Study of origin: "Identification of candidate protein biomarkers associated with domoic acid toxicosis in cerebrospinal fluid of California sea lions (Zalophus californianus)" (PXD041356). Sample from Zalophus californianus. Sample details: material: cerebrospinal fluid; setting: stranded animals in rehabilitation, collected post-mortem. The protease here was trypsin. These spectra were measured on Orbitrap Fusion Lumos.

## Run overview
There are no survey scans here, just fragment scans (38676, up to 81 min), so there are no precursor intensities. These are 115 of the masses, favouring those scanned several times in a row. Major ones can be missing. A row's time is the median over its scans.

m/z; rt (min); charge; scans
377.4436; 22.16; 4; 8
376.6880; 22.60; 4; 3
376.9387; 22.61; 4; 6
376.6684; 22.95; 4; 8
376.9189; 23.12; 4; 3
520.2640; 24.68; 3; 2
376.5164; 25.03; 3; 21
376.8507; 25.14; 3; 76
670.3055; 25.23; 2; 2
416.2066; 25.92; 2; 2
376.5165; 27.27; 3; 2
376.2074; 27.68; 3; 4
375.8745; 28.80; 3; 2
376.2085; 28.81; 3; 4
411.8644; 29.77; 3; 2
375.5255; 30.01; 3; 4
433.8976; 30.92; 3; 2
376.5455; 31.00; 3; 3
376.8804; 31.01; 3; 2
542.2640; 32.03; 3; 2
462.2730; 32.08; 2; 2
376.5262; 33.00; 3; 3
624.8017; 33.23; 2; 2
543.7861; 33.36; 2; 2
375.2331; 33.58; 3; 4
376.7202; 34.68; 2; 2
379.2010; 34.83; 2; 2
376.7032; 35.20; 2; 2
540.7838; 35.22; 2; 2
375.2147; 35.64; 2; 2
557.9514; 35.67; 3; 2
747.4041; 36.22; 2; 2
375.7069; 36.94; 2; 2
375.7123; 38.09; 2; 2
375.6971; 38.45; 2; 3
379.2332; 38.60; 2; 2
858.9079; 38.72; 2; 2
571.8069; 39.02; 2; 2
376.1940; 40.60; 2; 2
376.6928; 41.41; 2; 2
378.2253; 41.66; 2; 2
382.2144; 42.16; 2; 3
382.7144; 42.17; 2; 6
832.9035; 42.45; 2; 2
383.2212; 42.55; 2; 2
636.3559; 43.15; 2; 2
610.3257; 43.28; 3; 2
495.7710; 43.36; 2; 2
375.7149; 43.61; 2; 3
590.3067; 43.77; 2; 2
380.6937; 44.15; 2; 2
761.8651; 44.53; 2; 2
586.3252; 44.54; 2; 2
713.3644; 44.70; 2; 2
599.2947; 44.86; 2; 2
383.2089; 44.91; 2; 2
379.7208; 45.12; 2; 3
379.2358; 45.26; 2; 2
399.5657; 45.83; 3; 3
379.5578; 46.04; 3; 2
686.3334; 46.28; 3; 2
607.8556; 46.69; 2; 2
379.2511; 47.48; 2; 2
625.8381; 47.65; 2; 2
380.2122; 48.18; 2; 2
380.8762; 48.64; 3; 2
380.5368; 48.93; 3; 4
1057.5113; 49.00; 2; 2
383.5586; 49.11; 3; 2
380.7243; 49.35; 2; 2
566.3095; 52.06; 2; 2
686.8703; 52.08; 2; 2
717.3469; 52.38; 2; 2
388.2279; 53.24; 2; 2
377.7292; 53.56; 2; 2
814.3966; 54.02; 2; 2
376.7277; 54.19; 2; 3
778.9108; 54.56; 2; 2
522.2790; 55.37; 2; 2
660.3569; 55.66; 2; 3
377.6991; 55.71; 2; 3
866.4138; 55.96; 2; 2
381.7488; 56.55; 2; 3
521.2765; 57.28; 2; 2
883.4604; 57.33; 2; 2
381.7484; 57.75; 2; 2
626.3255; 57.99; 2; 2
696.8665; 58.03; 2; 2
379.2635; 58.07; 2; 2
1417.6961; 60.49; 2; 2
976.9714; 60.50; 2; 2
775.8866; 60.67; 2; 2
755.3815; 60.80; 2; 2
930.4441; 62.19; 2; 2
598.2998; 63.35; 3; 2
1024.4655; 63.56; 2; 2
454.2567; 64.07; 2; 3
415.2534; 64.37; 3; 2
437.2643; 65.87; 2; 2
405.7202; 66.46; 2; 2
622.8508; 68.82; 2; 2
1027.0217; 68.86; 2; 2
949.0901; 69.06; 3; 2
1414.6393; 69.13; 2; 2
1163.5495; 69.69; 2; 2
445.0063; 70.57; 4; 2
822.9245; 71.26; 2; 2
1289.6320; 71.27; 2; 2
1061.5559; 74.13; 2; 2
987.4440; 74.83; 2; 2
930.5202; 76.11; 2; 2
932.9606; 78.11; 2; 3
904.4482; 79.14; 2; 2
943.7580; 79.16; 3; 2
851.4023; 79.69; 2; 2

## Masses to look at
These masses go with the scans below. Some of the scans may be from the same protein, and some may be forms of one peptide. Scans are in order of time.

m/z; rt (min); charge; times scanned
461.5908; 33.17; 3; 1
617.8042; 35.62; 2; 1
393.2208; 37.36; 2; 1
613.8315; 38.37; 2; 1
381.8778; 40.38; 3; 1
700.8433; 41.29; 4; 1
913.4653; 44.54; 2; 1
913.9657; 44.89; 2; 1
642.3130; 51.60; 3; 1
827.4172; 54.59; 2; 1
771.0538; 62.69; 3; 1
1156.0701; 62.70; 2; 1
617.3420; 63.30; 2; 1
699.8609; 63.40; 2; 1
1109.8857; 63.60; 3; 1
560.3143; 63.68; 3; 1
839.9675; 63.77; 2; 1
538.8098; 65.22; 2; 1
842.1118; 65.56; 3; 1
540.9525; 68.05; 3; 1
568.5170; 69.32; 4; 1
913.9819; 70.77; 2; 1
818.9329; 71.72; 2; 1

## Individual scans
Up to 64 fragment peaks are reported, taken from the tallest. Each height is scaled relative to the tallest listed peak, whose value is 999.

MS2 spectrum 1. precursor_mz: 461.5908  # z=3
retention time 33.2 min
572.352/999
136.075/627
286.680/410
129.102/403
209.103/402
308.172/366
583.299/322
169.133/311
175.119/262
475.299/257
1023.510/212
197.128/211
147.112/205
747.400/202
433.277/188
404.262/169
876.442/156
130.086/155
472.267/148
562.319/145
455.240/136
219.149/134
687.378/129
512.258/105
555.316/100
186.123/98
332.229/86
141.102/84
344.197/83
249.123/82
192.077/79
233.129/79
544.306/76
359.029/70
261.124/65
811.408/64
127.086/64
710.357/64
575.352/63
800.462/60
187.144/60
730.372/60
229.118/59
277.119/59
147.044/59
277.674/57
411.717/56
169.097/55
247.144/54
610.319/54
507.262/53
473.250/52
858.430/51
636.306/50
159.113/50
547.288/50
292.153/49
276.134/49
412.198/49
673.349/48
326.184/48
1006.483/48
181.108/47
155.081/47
Assigned peaks: 175.119 [y1 +R], 404.262 [y3 +TK], 475.299 [y4 +A], 572.352 [y5 +P], 286.680 [y5++], 687.378 [y6 +D], 344.197 [y6++], 800.462 [y7 +I], 209.103 [b2 +AH], 308.172 [b3 +V], 455.240 [b4 +F], 583.299 [b5 +Q], 292.153 [b5++], 811.408 [b7 +ID], 277.674 [y5-H2O++], 181.108 [a2], 141.102 [int PA-CO], 169.097 [int PA], 219.149 [int VF-CO], 229.118 [int ID], 247.144 [int VF], 276.134 [int FQ], 512.258 [int HVFQ]
Peptide candidates:
1) AHVFQIDPATKR - 0.99
From: Homer protein homolog 3 (HOMER3, A0A6J2CH31)

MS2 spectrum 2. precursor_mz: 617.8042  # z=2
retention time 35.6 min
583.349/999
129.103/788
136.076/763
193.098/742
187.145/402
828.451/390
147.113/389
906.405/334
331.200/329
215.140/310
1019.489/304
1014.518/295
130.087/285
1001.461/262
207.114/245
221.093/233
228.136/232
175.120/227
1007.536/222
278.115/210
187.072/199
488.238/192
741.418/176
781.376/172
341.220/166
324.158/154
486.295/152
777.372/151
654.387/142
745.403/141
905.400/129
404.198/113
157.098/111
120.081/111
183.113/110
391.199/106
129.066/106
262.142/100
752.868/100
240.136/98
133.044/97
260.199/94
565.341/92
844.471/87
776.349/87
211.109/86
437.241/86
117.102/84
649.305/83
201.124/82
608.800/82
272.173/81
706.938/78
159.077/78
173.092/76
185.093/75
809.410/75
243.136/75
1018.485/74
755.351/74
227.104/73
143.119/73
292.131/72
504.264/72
Assigned peaks: 147.113 [y1 +K], 260.199 [y2 +I], 486.295 [y4 +PE], 583.349 [y5 +P], 654.387 [y6 +A], 741.418 [y7 +S], 828.451 [y8 +S], 1014.518 [y10 +GE], 221.093 [b2 +GY], 278.115 [b3 +G], 129.103 [y1-H2O], 130.087 [y1-NH3], 565.341 [y5-H2O], 193.098 [a2], 608.800 [prec-H2O++], 324.158 [int PPE], 437.241 [int PPEI], 136.076 [Imm-Y]
Peptide candidates:
1) GYGESSAPPEIK - 0.99
From: Bifunctional epoxide hydrolase 2 (EPHX2, A0A6J2DG38)

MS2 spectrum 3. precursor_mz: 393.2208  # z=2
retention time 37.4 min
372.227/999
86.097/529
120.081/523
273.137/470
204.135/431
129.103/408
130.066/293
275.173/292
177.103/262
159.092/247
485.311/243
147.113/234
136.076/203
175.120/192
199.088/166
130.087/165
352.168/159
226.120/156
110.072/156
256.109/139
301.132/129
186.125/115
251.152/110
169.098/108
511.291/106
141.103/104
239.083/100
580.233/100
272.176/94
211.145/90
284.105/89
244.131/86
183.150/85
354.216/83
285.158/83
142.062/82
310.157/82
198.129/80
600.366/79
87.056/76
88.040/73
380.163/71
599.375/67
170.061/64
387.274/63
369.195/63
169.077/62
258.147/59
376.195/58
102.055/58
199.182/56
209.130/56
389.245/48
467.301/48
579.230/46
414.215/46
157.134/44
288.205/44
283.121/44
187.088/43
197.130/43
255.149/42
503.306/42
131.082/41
Assigned peaks: 147.113 [y1 +K], 204.135 [y2 +G], 275.173 [y3 +A], 372.227 [y4 +P], 485.311 [y5 +I], 301.132 [b2 +NW], 414.215 [b3 +I], 129.103 [y1-H2O], 130.087 [y1-NH3], 186.125 [y2-H2O], 258.147 [y3-NH3], 354.216 [y4-H2O], 283.121 [b2-H2O], 284.105 [b2-NH3], 87.056 [a1], 273.137 [a2], 141.103 [int PA-CO], 169.098 [int PA], 183.150 [int IP-CO], 211.145 [int IP], 226.120 [int PAG], 86.097 [Imm-L/I], 159.092 [Imm-W]
Peptide candidates:
1) NWIPAGK - 0.99
From: Homer protein homolog 3 (HOMER3, A0A6J2CH31)

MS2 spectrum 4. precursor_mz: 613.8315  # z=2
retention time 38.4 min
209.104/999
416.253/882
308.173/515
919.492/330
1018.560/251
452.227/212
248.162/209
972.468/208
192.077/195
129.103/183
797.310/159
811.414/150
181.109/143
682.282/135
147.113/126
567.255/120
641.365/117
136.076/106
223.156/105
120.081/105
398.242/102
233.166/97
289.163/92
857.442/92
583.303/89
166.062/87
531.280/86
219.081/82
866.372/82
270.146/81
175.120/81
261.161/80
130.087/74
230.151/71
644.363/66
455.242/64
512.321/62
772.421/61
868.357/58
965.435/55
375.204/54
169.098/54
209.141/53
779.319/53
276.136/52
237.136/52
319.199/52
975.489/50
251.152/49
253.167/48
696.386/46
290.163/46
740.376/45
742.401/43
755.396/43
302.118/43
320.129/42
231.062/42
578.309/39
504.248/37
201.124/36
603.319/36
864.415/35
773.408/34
Against scan 1, the neutral mass is about 156.10 Da lighter. Recurring here: scan 1's b2, b3, b4, b5 and b7. Shifted by that mass: that scan's y3 to 248.162 (y2 here), y4 to 319.199 (y3 here), y5 to 416.253 (y4 here), y6 to 531.280 (y5 here), y7 to 644.363 (y6 here).
Assigned peaks: 147.113 [y1 +K], 248.162 [y2 +T], 319.199 [y3 +A], 416.253 [y4 +P], 531.280 [y5 +D], 644.363 [y6 +I], 772.421 [y7 +Q], 919.492 [y8 +F], 1018.560 [y9 +V], 578.309 [y10++ +H], 209.104 [b2 +AH], 308.173 [b3 +V], 455.242 [b4 +F], 583.303 [b5 +Q], 696.386 [b6 +I], 811.414 [b7 +D], 129.103 [y1-H2O], 130.087 [y1-NH3], 230.151 [y2-H2O], 398.242 [y4-H2O], 755.396 [y7-NH3], 290.163 [b3-H2O], 181.109 [a2], 169.098 [int PA], 209.141 [int HV-CO], 237.136 [int HV], 270.146 [int PAT], 276.136 [int FQ], 375.204 [int VFQ], 504.248 [int FQID], 120.081 [Imm-F]
Peptide candidates:
1) AHVFQIDPATK - 0.99
From: Homer protein homolog 3 (HOMER3, A0A6J2CH31)
Probable co-eluting peptide: IRLEETDDADDDYGGR (3+), giving 175.120 [y1], 289.163 [y3], 452.227 [y4], 512.321 [b4], 567.255 [y5], 641.365 [b5], 682.282 [y6], 797.310 [y7], 857.442 [b7], 972.468 [b8]

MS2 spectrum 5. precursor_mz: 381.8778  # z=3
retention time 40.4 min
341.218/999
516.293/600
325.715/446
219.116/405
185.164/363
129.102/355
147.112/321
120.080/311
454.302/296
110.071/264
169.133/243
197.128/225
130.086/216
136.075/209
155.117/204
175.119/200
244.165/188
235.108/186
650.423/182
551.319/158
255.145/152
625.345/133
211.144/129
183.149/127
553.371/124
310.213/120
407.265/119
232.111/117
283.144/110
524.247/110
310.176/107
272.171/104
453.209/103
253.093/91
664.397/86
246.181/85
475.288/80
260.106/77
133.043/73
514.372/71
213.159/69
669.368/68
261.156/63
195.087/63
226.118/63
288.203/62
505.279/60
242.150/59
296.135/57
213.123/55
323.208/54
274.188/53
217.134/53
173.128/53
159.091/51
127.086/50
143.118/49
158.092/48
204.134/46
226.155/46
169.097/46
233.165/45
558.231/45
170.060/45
Assigned peaks: 147.112 [y1 +K], 261.156 [y2 +N], 475.288 [y4 +TL], 669.368 [y6 +GH], 213.159 [b2 +LV], 129.102 [y1-H2O], 130.086 [y1-NH3], 310.176 [b3-H2O], 185.164 [a2], 110.071 [Imm-H], 120.080 [Imm-F]
Peptide candidates:
1) LVDFGHTLNK - 0.99
From: LOW QUALITY PROTEIN: lymphocyte antigen 6E (LOC113911206, A0A6J2BB83)

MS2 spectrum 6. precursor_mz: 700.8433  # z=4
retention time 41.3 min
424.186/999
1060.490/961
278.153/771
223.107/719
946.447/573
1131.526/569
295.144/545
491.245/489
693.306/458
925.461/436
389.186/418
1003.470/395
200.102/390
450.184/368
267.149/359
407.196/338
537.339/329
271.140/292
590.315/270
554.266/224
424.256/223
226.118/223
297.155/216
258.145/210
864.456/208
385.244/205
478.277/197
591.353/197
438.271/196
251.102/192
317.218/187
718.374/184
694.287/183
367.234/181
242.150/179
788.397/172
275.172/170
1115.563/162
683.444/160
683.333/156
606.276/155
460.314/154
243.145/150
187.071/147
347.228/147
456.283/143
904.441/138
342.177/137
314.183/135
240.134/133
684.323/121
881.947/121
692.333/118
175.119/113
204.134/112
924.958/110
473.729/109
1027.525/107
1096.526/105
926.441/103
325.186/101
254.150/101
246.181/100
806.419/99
Assigned peaks: 275.172 [y2 +QK], 491.245 [y4 +SE], 590.315 [y5 +V], 718.374 [y6 +Q], 904.441 [y8 +GE], 478.277 [b5], 591.353 [b6 +L], 864.456 [b9 +SGE], 1027.525 [b10 +Y], 258.145 [y2-NH3], 1096.526 [b11-H2O], 881.947 [b18-H2O++]
Peptide candidates:
1) LGHGLLSGEYSKPAPESGDGEQVSEQK at M+1 - 0.90
From: Ubiquitin carboxyl-terminal hydrolase (USP5, A0A6J2CYC2)

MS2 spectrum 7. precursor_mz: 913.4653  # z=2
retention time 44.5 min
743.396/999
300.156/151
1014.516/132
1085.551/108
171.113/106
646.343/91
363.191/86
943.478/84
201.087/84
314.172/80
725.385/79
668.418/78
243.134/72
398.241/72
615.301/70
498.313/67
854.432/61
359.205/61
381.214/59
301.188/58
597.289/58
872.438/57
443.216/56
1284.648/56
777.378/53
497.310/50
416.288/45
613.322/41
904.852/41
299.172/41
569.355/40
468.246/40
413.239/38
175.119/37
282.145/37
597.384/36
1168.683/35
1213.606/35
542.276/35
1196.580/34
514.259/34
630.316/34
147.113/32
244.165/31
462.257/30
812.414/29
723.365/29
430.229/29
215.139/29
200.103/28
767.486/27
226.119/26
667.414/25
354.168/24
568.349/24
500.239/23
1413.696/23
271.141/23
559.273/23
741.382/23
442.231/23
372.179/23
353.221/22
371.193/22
Assigned peaks: 147.113 [y1 +K], 363.191 [y3 +SE], 462.257 [y4 +V], 646.343 [y6 +PS], 743.396 [y7 +P], 872.438 [y8 +E], 943.478 [y9 +A], 1014.516 [y10 +A], 1085.551 [y11 +A], 1213.606 [y12 +Q], 1284.648 [y13 +A], 1413.696 [y14 +E], 171.113 [b2 +VA], 300.156 [b3 +E], 413.239 [b4 +L], 542.276 [b5 +E], 613.322 [b6 +A], 741.382 [b7 +Q], 812.414 [b8 +A], 725.385 [y7-H2O], 854.432 [y8-H2O], 1196.580 [y12-NH3], 282.145 [b3-H2O], 723.365 [b7-H2O], 200.103 [int AQ], 201.087 [int AE], 215.139 [int EL-CO], 243.134 [int EL], 271.141 [int AQA], 314.172 [int AEL], 354.168 [int ELE-H2O], 371.193 [int PSVS], 372.179 [int ELE], 381.214 [int PPSV], 442.231 [int LEAQ], 443.216 [int AELE], 468.246 [int PPSVS], 500.239 [int PSVSE], 597.289 [int PPSVSE]
Peptide candidates:
1) VAELEAQAAAEPPSVSEK - 0.99
From: Homer protein homolog 3 (HOMER3, A0A6J2CH31)

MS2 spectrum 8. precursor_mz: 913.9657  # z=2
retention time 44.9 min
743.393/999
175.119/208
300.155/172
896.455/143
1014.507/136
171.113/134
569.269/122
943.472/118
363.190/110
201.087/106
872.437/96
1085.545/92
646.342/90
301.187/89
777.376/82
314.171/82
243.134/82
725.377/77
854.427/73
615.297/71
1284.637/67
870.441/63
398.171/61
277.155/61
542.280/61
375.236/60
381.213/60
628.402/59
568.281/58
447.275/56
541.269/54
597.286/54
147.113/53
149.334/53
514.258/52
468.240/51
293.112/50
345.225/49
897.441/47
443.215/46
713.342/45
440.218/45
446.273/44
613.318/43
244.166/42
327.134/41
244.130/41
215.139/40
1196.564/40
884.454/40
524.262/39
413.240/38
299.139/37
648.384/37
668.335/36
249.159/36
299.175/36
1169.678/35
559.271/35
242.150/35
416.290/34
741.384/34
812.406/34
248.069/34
Assigned peaks: 147.113 [y1 +K], 363.190 [y3 +SE], 646.342 [y6 +PSV], 743.393 [y7 +P], 872.437 [y8 +E], 943.472 [y9 +A], 1014.507 [y10 +A], 1085.545 [y11 +A], 1284.637 [y13 +AQ], 171.113 [b2 +VA], 300.155 [b3 +E], 413.240 [b4 +L], 542.280 [b5 +E], 613.318 [b6 +A], 741.384 [b7 +Q], 812.406 [b8 +A], 725.377 [y7-H2O], 854.427 [y8-H2O], 1196.564 [y12-NH3], 201.087 [int AE], 215.139 [int EL-CO], 243.134 [int EL], 314.171 [int AEL], 381.213 [int PPSV], 443.215 [int AELE], 597.286 [int PPSVSE]
Peptide candidates:
1) VAELEAQAAAEPPSVSEK at M+1 - 0.99
From: Homer protein homolog 3 (HOMER3, A0A6J2CH31)

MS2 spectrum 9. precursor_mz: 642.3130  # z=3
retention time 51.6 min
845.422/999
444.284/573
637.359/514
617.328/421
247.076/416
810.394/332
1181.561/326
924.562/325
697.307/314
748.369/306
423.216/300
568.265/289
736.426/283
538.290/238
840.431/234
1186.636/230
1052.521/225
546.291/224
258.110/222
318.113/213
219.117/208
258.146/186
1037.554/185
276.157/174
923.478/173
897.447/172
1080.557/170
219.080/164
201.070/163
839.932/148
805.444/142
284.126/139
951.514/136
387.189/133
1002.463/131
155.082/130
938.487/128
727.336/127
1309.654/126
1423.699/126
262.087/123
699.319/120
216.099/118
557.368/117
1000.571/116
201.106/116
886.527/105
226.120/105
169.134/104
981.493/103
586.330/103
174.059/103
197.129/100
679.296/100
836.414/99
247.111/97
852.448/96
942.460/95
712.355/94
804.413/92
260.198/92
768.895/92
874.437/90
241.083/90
Assigned peaks: 276.157 [y2 +EK], 568.265 [y4 +YE], 697.307 [y5 +E], 810.394 [y6 +L], 923.478 [y7 +L], 1052.521 [y8 +E], 1181.561 [y9 +E], 1309.654 [y10 +K], 1423.699 [y11 +N], 712.355 [y11++], 768.895 [y12++ +L], 804.413 [y13++ +A], 839.932 [y14++ +A], 897.447 [y15++ +D], 247.076 [b2 +MD], 318.113 [b3 +A], 1002.463 [b9], 258.146 [y2-H2O], 387.189 [y3-H2O], 679.296 [y5-H2O], 219.080 [a2], 258.110 [int DAA], 840.431 [y14++ isotope]
Peptide candidates:
1) MDAALNKEELLEYEEK - 0.99
From: Ubiquitin carboxyl-terminal hydrolase (USP5, A0A6J2CYC2)
Probable co-eluting peptide: VPPTLEVSQEPMAGDQVK (3+), giving 197.129 [b2], 546.291 [y5], 617.328 [y6], 637.359 [b6], 736.426 [b7], 748.369 [y7], 845.422 [y8], 951.514 [b9], 1080.557 [b10]

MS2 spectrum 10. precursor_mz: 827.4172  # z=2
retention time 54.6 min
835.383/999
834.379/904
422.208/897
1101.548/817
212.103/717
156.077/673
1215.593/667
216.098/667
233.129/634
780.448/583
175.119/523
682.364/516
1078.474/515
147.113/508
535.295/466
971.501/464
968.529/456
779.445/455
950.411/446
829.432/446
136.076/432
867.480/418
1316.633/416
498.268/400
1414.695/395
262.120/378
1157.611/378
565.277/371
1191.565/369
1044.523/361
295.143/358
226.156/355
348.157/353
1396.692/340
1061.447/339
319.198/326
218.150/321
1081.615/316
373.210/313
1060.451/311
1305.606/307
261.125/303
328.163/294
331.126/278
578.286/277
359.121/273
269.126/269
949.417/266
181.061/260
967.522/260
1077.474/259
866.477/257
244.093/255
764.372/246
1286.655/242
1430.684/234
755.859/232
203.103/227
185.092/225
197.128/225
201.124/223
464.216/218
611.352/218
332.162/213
Assigned peaks: 156.077 [y1 +H], 328.163 [y3 +TA], 498.268 [y5 +GL], 611.352 [y6 +L], 779.445 [y8 +PA], 866.477 [y9 +S], 967.522 [y10 +T], 216.098 [b2 +SQ], 331.126 [b3 +D]
Peptide candidates:
1) SQDGGELTSPALGLTAH - 0.90
From: Homer protein homolog 3 (HOMER3, A0A6J2CH31)

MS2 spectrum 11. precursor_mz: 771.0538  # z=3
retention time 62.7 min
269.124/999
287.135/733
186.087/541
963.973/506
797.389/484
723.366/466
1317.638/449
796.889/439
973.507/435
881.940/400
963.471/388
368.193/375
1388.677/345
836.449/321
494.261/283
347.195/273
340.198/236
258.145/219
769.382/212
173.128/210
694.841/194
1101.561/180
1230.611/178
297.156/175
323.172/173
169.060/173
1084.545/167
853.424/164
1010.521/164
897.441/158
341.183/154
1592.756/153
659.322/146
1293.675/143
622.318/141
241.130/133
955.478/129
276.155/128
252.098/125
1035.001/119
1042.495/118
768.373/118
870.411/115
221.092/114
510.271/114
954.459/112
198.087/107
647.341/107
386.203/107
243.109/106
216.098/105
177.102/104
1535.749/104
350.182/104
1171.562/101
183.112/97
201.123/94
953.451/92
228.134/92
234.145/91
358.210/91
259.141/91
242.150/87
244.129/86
Assigned peaks: 276.155 [y2 +EK], 347.195 [y3 +A], 494.261 [y4 +F], 622.318 [y5 +Q], 723.366 [y6 +T], 836.449 [y7 +L], 973.507 [y8 +H], 1101.561 [y9 +Q], 1230.611 [y10 +E], 1317.638 [y11 +S], 659.322 [y11++], 1388.677 [y12 +A], 694.841 [y12++], 1535.749 [y13 +F], 768.373 [y13++], 1592.756 [y14 +G], 796.889 [y14++], 853.424 [y15++ +L], 881.940 [y16++ +G], 963.471 [y17++ +Y], 186.087 [b2 +AN], 287.135 [b3 +T], 386.203 [b4 +V], 258.145 [y2-H2O], 1084.545 [y9-NH3], 954.459 [y17-H2O++], 169.060 [b2-NH3], 269.124 [b3-H2O], 368.193 [b4-H2O], 259.141 [a3], 358.210 [a4], 173.128 [int TV-CO], 183.112 [int TV-H2O], 198.087 [int NT-H2O], 201.123 [int TV], 216.098 [int NT], 221.092 [int YG], 228.134 [int GLG], 797.389 [y14++ isotope], 963.973 [y17++ isotope]
Peptide candidates:
1) ANTVYGLGFASEQHLTQFAEK - 0.99
From: Homer protein homolog 3 (HOMER3, A0A6J2CH31)

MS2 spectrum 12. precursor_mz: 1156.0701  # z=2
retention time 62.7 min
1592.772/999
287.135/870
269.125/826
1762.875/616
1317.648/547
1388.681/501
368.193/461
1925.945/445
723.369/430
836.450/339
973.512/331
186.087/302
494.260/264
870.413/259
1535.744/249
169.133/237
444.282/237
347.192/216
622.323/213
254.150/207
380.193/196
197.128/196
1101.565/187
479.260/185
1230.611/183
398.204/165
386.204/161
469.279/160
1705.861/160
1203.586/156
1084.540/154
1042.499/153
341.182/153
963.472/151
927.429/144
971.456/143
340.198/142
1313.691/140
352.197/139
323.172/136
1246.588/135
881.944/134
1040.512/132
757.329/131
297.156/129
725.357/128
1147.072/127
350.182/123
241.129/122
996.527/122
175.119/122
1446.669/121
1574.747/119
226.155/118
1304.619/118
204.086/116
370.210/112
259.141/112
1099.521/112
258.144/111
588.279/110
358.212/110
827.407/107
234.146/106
Same neutral mass as scan 11, at another charge and at about the same time. The peaks in common include scan 11's y9, y10, y11, y12, y13, y14, y16++ and y17++.
Assigned peaks: 347.192 [y3 +AEK], 494.260 [y4 +F], 622.323 [y5 +Q], 723.369 [y6 +T], 836.450 [y7 +L], 973.512 [y8 +H], 1101.565 [y9 +Q], 1230.611 [y10 +E], 1317.648 [y11 +S], 1388.681 [y12 +A], 1535.744 [y13 +F], 1592.772 [y14 +G], 1705.861 [y15 +L], 1762.875 [y16 +G], 881.944 [y16++], 1925.945 [y17 +Y], 963.472 [y17++], 186.087 [b2 +AN], 287.135 [b3 +T], 386.204 [b4 +V], 258.144 [y2-H2O], 1084.540 [y9-NH3], 1574.747 [y14-H2O], 269.125 [b3-H2O], 368.193 [b4-H2O], 588.279 [b6-H2O], 259.141 [a3], 1147.072 [prec-H2O++], 352.197 [int HLT]
Peptide candidates:
1) ANTVYGLGFASEQHLTQFAEK - 0.99
From: Homer protein homolog 3 (HOMER3, A0A6J2CH31)

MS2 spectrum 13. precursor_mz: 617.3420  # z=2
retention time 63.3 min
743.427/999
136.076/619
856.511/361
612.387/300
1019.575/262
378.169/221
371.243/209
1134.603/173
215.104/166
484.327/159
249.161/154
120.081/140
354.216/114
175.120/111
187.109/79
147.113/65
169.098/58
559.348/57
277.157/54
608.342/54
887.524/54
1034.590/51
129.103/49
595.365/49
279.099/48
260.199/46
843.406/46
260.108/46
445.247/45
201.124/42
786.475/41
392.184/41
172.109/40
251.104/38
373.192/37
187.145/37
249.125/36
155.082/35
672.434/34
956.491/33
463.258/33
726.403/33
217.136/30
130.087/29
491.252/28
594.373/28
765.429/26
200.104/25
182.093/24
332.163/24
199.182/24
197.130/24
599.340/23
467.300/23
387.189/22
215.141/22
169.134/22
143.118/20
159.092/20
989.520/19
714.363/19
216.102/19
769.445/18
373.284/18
Assigned peaks: 175.120 [y1 +R], 371.243 [y3 +PV], 484.327 [y4 +L], 612.387 [y5 +Q], 743.427 [y6 +M], 856.511 [y7 +I], 1019.575 [y8 +Y], 1134.603 [y9 +D], 215.104 [b2 +VD], 378.169 [b3 +Y], 491.252 [b4 +I], 354.216 [y3-NH3], 467.300 [y4-NH3], 595.365 [y5-NH3], 726.403 [y6-NH3], 187.109 [a2], 463.258 [a4], 169.134 [int PV-CO], 197.130 [int PV], 249.161 [int YI-CO], 251.104 [int DY-CO], 260.108 [int MQ], 277.157 [int YI], 279.099 [int DY], 373.192 [int IMQ], 392.184 [int DYI], 136.076 [Imm-Y]
Peptide candidates:
1) VDYIMQLPVR - 0.90
From: Ubiquitin carboxyl-terminal hydrolase (USP5, A0A6J2CYC2)

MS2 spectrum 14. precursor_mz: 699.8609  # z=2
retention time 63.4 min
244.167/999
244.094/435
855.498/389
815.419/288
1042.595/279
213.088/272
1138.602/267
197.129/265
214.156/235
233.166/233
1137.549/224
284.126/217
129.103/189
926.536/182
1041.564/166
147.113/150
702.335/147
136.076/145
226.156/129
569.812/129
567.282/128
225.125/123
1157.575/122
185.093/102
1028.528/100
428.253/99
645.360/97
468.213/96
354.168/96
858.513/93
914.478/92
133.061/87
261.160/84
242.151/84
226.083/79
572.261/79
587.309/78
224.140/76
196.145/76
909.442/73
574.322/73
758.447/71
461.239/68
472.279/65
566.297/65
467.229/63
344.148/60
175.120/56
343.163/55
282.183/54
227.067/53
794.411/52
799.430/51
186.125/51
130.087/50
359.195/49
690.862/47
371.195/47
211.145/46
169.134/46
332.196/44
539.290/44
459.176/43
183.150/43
Assigned peaks: 147.113 [y1 +K], 244.167 [y2 +P], 359.195 [y3 +D], 472.279 [y4 +L], 587.309 [y5 +D], 702.335 [y6 +D], 815.419 [y7 +L], 1028.528 [y9 +NV], 1157.575 [y10 +E], 242.151 [b2 +QL], 371.195 [b3 +E], 129.103 [y1-H2O], 130.087 [y1-NH3], 226.156 [y2-H2O], 224.140 [b2-H2O], 225.125 [b2-NH3], 354.168 [b3-NH3], 467.229 [b4-H2O], 468.213 [b4-NH3], 566.297 [b5-H2O], 567.282 [b5-NH3], 794.411 [b7-H2O], 909.442 [b8-H2O], 1137.549 [b10-H2O], 214.156 [a2], 690.862 [prec-H2O++], 185.093 [int DP-CO], 213.088 [int DP], 226.083 [int EN-H2O], 244.094 [int EN], 343.163 [int ENV], 344.148 [int LDD], 459.176 [int DDLD]
Peptide candidates:
1) QLENVLDDLDPK - 0.99
From: Tropomodulin-2 (TMOD2, A0A6J2B3L9)

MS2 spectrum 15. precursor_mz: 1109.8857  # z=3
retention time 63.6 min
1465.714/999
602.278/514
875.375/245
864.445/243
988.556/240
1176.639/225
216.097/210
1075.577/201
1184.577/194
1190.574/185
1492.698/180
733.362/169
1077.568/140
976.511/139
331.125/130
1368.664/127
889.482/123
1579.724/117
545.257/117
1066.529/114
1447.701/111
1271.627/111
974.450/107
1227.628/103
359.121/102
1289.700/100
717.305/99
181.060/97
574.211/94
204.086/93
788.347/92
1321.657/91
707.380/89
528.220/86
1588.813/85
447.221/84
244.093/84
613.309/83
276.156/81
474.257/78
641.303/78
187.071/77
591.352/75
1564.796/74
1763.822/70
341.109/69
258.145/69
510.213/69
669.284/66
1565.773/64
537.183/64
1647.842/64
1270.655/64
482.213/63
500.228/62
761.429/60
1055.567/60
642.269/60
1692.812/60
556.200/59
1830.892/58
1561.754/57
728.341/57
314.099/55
Assigned peaks: 276.156 [y2 +EK], 545.257 [y5 +PGD], 602.278 [y6 +G], 717.305 [y7 +N[+0.9840]], 974.450 [y10 +VSA], 1184.577 [y12 +PL], 1271.627 [y13 +S], 1368.664 [y14 +P], 1465.714 [y15 +P], 733.362 [y15++], 1564.796 [y16 +V], 216.097 [b2 +SQ], 331.125 [b3 +D], 574.211 [b6 +GGE], 788.347 [b8 +LT], 875.375 [b9 +S], 1270.655 [b26++], 258.145 [y2-H2O], 1447.701 [y15-H2O], 314.099 [b3-NH3], 556.200 [b6-H2O], 669.284 [b7-H2O], 187.071 [int GE], 244.093 [int QD], 359.121 [int DGGE], 591.352 [int PPSPLV]
Peptide candidates:
1) SQDGGELTSPALGLTAHQVPPSPLVSAN[+0.9840]GPGDEK - 0.99
From: Homer protein homolog 3 (HOMER3, A0A6J2CH31)

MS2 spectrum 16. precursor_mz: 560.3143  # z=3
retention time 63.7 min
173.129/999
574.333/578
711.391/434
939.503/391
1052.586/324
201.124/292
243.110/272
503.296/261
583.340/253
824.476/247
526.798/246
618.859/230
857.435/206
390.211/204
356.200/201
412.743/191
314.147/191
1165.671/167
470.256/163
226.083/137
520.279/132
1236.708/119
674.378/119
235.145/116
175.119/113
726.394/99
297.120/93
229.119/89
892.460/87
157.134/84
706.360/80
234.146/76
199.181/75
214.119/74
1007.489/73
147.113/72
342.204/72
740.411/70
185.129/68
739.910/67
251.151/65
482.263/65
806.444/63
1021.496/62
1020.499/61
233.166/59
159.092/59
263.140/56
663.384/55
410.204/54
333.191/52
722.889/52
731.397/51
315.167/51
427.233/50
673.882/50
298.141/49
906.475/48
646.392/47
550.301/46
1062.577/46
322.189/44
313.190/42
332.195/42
Assigned peaks: 175.119 [y1 +R], 333.191 [y3 +SA], 390.211 [y4 +G], 503.296 [y5 +L], 574.333 [y6 +A], 711.391 [y7 +H], 356.200 [y7++], 824.476 [y8 +L], 412.743 [y8++], 939.503 [y9 +D], 470.256 [y9++], 1052.586 [y10 +L], 526.798 [y10++], 1165.671 [y11 +L], 583.340 [y11++], 1236.708 [y12 +A], 618.859 [y12++], 739.910 [y14++ +NQ], 201.124 [b2 +SL], 315.167 [b3 +N], 673.882 [b13++], 674.378 [y13-NH3++], 731.397 [y14-NH3++], 298.141 [b3-NH3], 173.129 [a2], 157.134 [int AL-CO], 185.129 [int AL], 229.119 [int LD], 243.110 [int NQ], 251.151 [int LH], 313.190 [int QAL], 314.147 [int NQA], 322.189 [int LHA], 342.204 [int LLD], 427.233 [int LNQA], 740.411 [y14++ isotope]
Peptide candidates:
1) SLNQALLDLHALGSAR - 0.99
From: Ferritin (FTL, A0A6P9F1A1)

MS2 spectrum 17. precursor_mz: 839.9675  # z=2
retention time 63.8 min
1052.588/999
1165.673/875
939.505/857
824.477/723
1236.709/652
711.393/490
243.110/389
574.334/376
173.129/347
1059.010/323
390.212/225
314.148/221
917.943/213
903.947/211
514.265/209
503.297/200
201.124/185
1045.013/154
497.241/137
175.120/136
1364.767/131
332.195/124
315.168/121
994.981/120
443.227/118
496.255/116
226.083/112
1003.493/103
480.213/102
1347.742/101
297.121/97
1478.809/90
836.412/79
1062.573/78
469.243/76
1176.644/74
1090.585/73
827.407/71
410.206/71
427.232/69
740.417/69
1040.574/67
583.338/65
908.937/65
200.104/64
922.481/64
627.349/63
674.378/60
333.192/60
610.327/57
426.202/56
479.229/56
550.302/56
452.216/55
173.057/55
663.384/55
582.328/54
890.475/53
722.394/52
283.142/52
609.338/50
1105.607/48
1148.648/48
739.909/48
The same neutral mass as scan 16, in a different charge state and at about the same time. Shared peaks include that scan's y7, y8, y9, y10, y11, y11++, y12 and y14++.
Assigned peaks: 175.120 [y1 +R], 333.192 [y3 +SA], 390.212 [y4 +G], 503.297 [y5 +L], 574.334 [y6 +A], 711.393 [y7 +H], 824.477 [y8 +L], 939.505 [y9 +D], 1052.588 [y10 +L], 1165.673 [y11 +L], 583.338 [y11++], 1236.709 [y12 +A], 1364.767 [y13 +Q], 1478.809 [y14 +N], 739.909 [y14++], 201.124 [b2 +SL], 315.168 [b3 +N], 443.227 [b4 +Q], 514.265 [b5 +A], 627.349 [b6 +L], 1105.607 [b10], 1176.644 [b11 +A], 922.481 [y9-NH3], 1148.648 [y11-NH3], 1347.742 [y13-NH3], 674.378 [y13-NH3++], 426.202 [b4-NH3], 496.255 [b5-H2O], 497.241 [b5-NH3], 609.338 [b6-H2O], 610.327 [b6-NH3], 173.129 [a2], 200.104 [int QA], 243.110 [int NQ], 314.148 [int NQA], 427.232 [int LNQA], 740.417 [y14++ isotope]
Peptide candidates:
1) SLNQALLDLHALGSAR - 0.99
From: Ferritin (FTL, A0A6P9F1A1)

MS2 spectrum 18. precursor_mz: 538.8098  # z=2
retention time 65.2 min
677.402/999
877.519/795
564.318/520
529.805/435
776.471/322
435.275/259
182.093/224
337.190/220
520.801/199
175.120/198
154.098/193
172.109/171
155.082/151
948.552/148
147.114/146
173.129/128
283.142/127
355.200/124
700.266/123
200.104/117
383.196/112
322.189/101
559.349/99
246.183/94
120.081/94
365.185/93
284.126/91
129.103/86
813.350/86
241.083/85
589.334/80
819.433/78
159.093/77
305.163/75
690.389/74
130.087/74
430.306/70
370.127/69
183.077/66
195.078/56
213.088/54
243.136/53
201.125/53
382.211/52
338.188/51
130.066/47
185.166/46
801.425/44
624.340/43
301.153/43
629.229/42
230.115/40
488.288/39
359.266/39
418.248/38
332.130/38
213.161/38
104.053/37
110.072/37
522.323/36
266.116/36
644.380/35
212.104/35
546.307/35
Assigned peaks: 175.120 [y1 +R], 322.189 [y2 +F], 435.275 [y3 +L], 564.318 [y4 +E], 677.402 [y5 +L], 776.471 [y6 +V], 877.519 [y7 +T], 948.552 [y8 +A], 200.104 [b2 +QA], 301.153 [b3 +T], 305.163 [y2-NH3], 418.248 [y3-NH3], 546.307 [y4-H2O], 182.093 [b2-H2O], 183.077 [b2-NH3], 283.142 [b3-H2O], 284.126 [b3-NH3], 382.211 [b4-H2O], 383.196 [b4-NH3], 624.340 [b6-H2O], 172.109 [a2], 529.805 [prec-H2O++], 173.129 [int TV-CO], 185.166 [int VL-CO], 201.125 [int TV], 213.161 [int VL], 243.136 [int LE], 120.081 [Imm-F]
Peptide candidates:
1) QATVLELFR - 0.99
From: Solute carrier family 2, facilitated glucose transporter member 3 (LOC113922270, A0A6P9EWC0)

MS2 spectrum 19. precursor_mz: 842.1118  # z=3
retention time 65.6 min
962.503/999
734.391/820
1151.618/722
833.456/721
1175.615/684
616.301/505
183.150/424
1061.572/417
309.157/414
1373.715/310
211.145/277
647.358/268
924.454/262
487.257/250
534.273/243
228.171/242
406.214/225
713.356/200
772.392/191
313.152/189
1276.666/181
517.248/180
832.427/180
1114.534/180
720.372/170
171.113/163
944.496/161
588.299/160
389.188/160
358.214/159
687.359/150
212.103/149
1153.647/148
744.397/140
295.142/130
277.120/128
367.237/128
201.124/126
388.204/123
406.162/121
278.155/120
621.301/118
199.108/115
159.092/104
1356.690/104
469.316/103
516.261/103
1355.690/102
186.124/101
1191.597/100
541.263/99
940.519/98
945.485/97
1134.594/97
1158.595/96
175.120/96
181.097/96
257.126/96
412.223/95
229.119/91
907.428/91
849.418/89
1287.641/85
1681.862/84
Assigned peaks: 278.155 [y2 +MK], 406.214 [y3 +Q], 534.273 [y4 +Q], 647.358 [y5 +L], 734.391 [y6 +S], 833.456 [y7 +V], 962.503 [y8 +E], 1061.572 [y9 +V], 1175.615 [y10 +N], 1276.666 [y11 +T], 1373.715 [y12 +P], 687.359 [y12++], 1681.862 [y15 +PPN], 228.171 [b2 +VK], 940.519 [b8], 1151.618 [b10 +PN], 388.204 [y3-H2O], 389.188 [y3-NH3], 516.261 [y4-H2O], 517.248 [y4-NH3], 944.496 [y8-H2O], 945.485 [y8-NH3], 1158.595 [y10-NH3], 1356.690 [y12-NH3], 832.427 [y15-H2O++], 211.145 [b2-NH3], 1134.594 [b10-NH3], 171.113 [int PT-CO], 181.097 [int PT-H2O], 199.108 [int PT], 201.124 [int SL], 212.103 [int PN], 229.119 [int VE], 257.126 [int QQ], 277.120 [int FE], 295.142 [int NPT-H2O], 309.157 [int PPN], 313.152 [int NPT], 358.214 [int PIF], 406.162 [int FEE], 412.223 [int PTNV], 487.257 [int PIFE], 541.263 [int PTNVE], 616.301 [int PIFEE], 621.301 [int PPNPTN], 713.356 [int PIFEEP]
Peptide candidates:
1) VKPIFEEPPNPTNVEVSLQQMK - 0.99
From: Tropomodulin-2 (TMOD2, A0A6J2B3L9)

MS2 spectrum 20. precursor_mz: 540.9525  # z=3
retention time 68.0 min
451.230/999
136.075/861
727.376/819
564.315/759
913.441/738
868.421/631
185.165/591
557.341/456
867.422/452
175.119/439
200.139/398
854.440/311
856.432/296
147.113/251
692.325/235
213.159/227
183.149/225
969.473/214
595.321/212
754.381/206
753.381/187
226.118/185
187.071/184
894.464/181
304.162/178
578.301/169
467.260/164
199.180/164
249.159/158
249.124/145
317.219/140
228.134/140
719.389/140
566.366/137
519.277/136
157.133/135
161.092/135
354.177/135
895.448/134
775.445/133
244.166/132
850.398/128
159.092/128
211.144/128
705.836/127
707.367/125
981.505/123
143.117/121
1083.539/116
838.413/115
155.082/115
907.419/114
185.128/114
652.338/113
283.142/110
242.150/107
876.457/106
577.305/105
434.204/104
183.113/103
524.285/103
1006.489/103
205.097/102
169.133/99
Assigned peaks: 175.119 [y1 +R], 304.162 [y2 +E], 451.230 [y3 +F], 226.118 [y3++], 564.315 [y4 +L], 727.376 [y5 +Y], 913.441 [y7 +GE], 1083.539 [y9 +GL], 754.381 [y14++], 185.128 [b2 +LA], 242.150 [b3 +G], 467.260 [b5 +PQ], 595.321 [b7 +AG], 894.464 [b10 +LGE], 434.204 [y3-NH3], 838.413 [y6-H2O], 577.305 [b7-H2O], 876.457 [b10-H2O], 157.133 [a2], 155.082 [int GP], 187.071 [int GE], 228.134 [int GLG], 283.142 [int GPQ], 354.177 [int AGPQ], 524.285 [int PQAGLG], 136.075 [Imm-Y]
Peptide candidates:
1) LAGPQAGLGEYLFER - 0.99
From: Ferritin (FTL, A0A6P9F1A1)

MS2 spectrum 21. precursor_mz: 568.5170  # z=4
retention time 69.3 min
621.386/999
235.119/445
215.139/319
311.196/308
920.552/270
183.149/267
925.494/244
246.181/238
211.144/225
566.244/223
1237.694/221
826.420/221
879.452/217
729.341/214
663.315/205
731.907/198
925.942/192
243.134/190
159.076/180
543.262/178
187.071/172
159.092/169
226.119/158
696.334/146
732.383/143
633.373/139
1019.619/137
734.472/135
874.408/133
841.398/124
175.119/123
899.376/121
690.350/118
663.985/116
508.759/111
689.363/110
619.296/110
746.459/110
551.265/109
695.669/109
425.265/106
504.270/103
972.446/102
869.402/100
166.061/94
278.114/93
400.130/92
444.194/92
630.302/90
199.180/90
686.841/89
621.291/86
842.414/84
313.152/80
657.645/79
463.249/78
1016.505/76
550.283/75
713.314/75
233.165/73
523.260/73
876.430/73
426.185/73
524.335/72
Assigned peaks: 246.181 [y2 +VK], 504.270 [y4 +EE], 619.296 [y5 +D], 732.383 [y6 +L], 879.452 [y7 +F], 1016.505 [y8 +H], 508.759 [y8++], 630.302 [y10++ +EN], 686.841 [y11++ +L], 869.402 [y14++ +CDF], 925.942 [y15++ +L], 663.315 [y16+++ +H], 695.669 [y17+++ +P], 187.071 [b2 +AD], 899.376 [b8], 621.291 [y10-H2O++], 159.076 [a2], 566.244 [int PHLCD], 713.314 [int PHLCDF]
Peptide candidates:
1) ADPHLCDFLENHFLDEEVK - 0.99
From: Ferritin (FTL, A0A6P9F1A1)

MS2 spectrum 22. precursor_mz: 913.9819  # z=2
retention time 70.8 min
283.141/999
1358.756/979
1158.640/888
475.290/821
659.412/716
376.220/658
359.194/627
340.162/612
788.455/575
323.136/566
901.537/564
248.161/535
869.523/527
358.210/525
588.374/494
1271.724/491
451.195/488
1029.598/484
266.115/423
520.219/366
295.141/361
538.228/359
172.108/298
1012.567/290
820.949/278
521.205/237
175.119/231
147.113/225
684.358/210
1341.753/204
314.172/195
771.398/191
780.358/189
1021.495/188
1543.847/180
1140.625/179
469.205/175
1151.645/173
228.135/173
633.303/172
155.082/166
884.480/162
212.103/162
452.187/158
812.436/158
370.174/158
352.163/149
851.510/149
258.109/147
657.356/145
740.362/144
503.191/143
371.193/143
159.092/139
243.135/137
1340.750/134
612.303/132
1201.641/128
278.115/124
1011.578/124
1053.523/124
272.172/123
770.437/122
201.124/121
Assigned peaks: 147.113 [y1 +K], 248.161 [y2 +T], 376.220 [y3 +Q], 475.290 [y4 +V], 588.374 [y5 +L], 659.412 [y6 +A], 788.455 [y7 +E], 901.537 [y8 +L], 1029.598 [y9 +Q], 1158.640 [y10 +E], 1271.724 [y11 +L], 1358.756 [y12 +S], 1543.847 [y14 +GQ], 820.949 [y15++ +P], 469.205 [b5], 358.210 [y3-H2O], 359.194 [y3-NH3], 770.437 [y7-H2O], 1011.578 [y9-H2O], 1012.567 [y9-NH3], 1140.625 [y10-H2O], 1340.750 [y12-H2O], 812.436 [y15-NH3++], 266.115 [b3-H2O], 323.136 [b4-H2O], 451.195 [b5-H2O], 538.228 [b6-H2O], 780.358 [b8-H2O], 1021.495 [b10-H2O], 155.082 [int GP], 201.124 [int SL], 212.103 [int GPG], 228.135 [int VQ], 243.135 [int LE], 258.109 [int EQ], 283.141 [int PGQ], 314.172 [int LEA], 340.162 [int GPGQ], 370.174 [int PGQS], 371.193 [int LEQ], 612.303 [int PGQSLE], 1341.753 [y12-H2O isotope]
Peptide candidates:
1) EGPGQSLEQLEALVQTK - 0.99
From: Homer protein homolog 3 (HOMER3, A0A6J2CH31)

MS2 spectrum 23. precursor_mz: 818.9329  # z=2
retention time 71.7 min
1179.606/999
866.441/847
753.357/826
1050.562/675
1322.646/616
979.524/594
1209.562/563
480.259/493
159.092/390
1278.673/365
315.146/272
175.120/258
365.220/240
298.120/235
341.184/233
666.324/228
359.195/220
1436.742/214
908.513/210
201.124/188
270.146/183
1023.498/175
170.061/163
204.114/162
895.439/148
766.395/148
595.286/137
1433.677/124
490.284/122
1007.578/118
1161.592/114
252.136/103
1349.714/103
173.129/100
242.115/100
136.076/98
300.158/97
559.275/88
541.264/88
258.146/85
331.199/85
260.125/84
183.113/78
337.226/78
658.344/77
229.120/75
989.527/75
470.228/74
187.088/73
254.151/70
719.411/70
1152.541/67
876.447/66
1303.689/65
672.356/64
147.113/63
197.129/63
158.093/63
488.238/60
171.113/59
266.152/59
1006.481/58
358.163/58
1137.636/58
Assigned peaks: 175.120 [y1 +R], 480.259 [y4 +SAF], 595.286 [y5 +D], 666.324 [y6 +A], 753.357 [y7 +S], 866.441 [y8 +L], 979.524 [y9 +L], 1050.562 [y10 +A], 1179.606 [y11 +E], 1278.673 [y12 +V], 1349.714 [y13 +A], 1436.742 [y14 +S], 201.124 [b2 +VT], 359.195 [b4 +SA], 658.344 [b7 +VEA], 158.093 [y1-NH3], 1161.592 [y11-H2O], 183.113 [b2-H2O], 270.146 [b3-H2O], 341.184 [b4-H2O], 173.129 [a2], 331.199 [a4], 171.113 [int AV], 229.120 [int VE], 242.115 [int TSA-H2O], 258.146 [int SAV], 260.125 [int TSA], 300.158 [int AVE]
Peptide candidates:
1) VTSAVEALLSADSAFR - 0.99
From: Ubiquitin carboxyl-terminal hydrolase (USP5, A0A6J2CYC2)
Probable co-eluting peptide: WQIGEQEFEALMR (2+), giving 315.146 [b2], 490.284 [y4], 766.395 [y6], 895.439 [y7], 1023.498 [y8], 1152.541 [y9], 1209.562 [y10], 1322.646 [y11]

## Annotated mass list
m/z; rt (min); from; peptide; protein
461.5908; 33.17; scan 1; AHVFQIDPATKR; HOMER3
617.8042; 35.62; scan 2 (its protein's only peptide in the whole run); GYGESSAPPEIK; EPHX2 (rests on one peptide)
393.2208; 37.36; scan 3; NWIPAGK; HOMER3
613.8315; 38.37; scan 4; AHVFQIDPATK; HOMER3
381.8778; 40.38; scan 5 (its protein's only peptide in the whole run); LVDFGHTLNK; LOW QUALITY PROTEIN: lymphocyte antigen 6E (A0A6J2BB83) (rests on one peptide)
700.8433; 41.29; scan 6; LGHGLLSGEYSKPAPESGDGEQVSEQK at M+1; USP5
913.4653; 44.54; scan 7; VAELEAQAAAEPPSVSEK; HOMER3
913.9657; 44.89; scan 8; VAELEAQAAAEPPSVSEK at M+1; HOMER3
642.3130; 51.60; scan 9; MDAALNKEELLEYEEK; USP5
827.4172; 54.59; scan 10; SQDGGELTSPALGLTAH; HOMER3
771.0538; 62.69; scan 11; ANTVYGLGFASEQHLTQFAEK; HOMER3
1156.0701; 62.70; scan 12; ANTVYGLGFASEQHLTQFAEK; HOMER3
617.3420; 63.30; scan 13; VDYIMQLPVR; USP5
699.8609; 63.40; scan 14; QLENVLDDLDPK; TMOD2
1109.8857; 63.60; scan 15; SQDGGELTSPALGLTAHQVPPSPLVSAN[+0.9840]GPGDEK; HOMER3
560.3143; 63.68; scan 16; SLNQALLDLHALGSAR; FTL
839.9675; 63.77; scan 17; SLNQALLDLHALGSAR; FTL
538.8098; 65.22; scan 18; QATVLELFR; Solute carrier family 2, facilitated glucose transporter member 3 (A0A6P9EWC0)
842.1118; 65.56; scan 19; VKPIFEEPPNPTNVEVSLQQMK; TMOD2
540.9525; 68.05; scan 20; LAGPQAGLGEYLFER; FTL
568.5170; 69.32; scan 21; ADPHLCDFLENHFLDEEVK; FTL
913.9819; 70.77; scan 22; EGPGQSLEQLEALVQTK; HOMER3
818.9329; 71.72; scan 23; VTSAVEALLSADSAFR; USP5

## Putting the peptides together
- Scans 1, 3, 4, 7, 8, 10, 11, 12, 15 and 22: 8 peptides of Homer protein homolog 3 (HOMER3, A0A6J2CH31). These scans cover residues 14-32, 85-105, 120-153 and 231-265 of its 359 residues.
- Scans 6, 9, 13 and 23: 4 peptides of Ubiquitin carboxyl-terminal hydrolase (USP5, A0A6J2CYC2). These scans cover residues 180-195, 413-439 and 516-541 of its 891 residues.
- Scans 14 and 19: 2 peptides of Tropomodulin-2 (TMOD2, A0A6J2B3L9). These scans cover residues 31-42 and 172-193 of its 351 residues.
- Scans 16, 17, 20 and 21: 3 peptides of Ferritin (FTL, A0A6P9F1A1). These scans cover residues 106-140 and 155-169 of its 175 residues.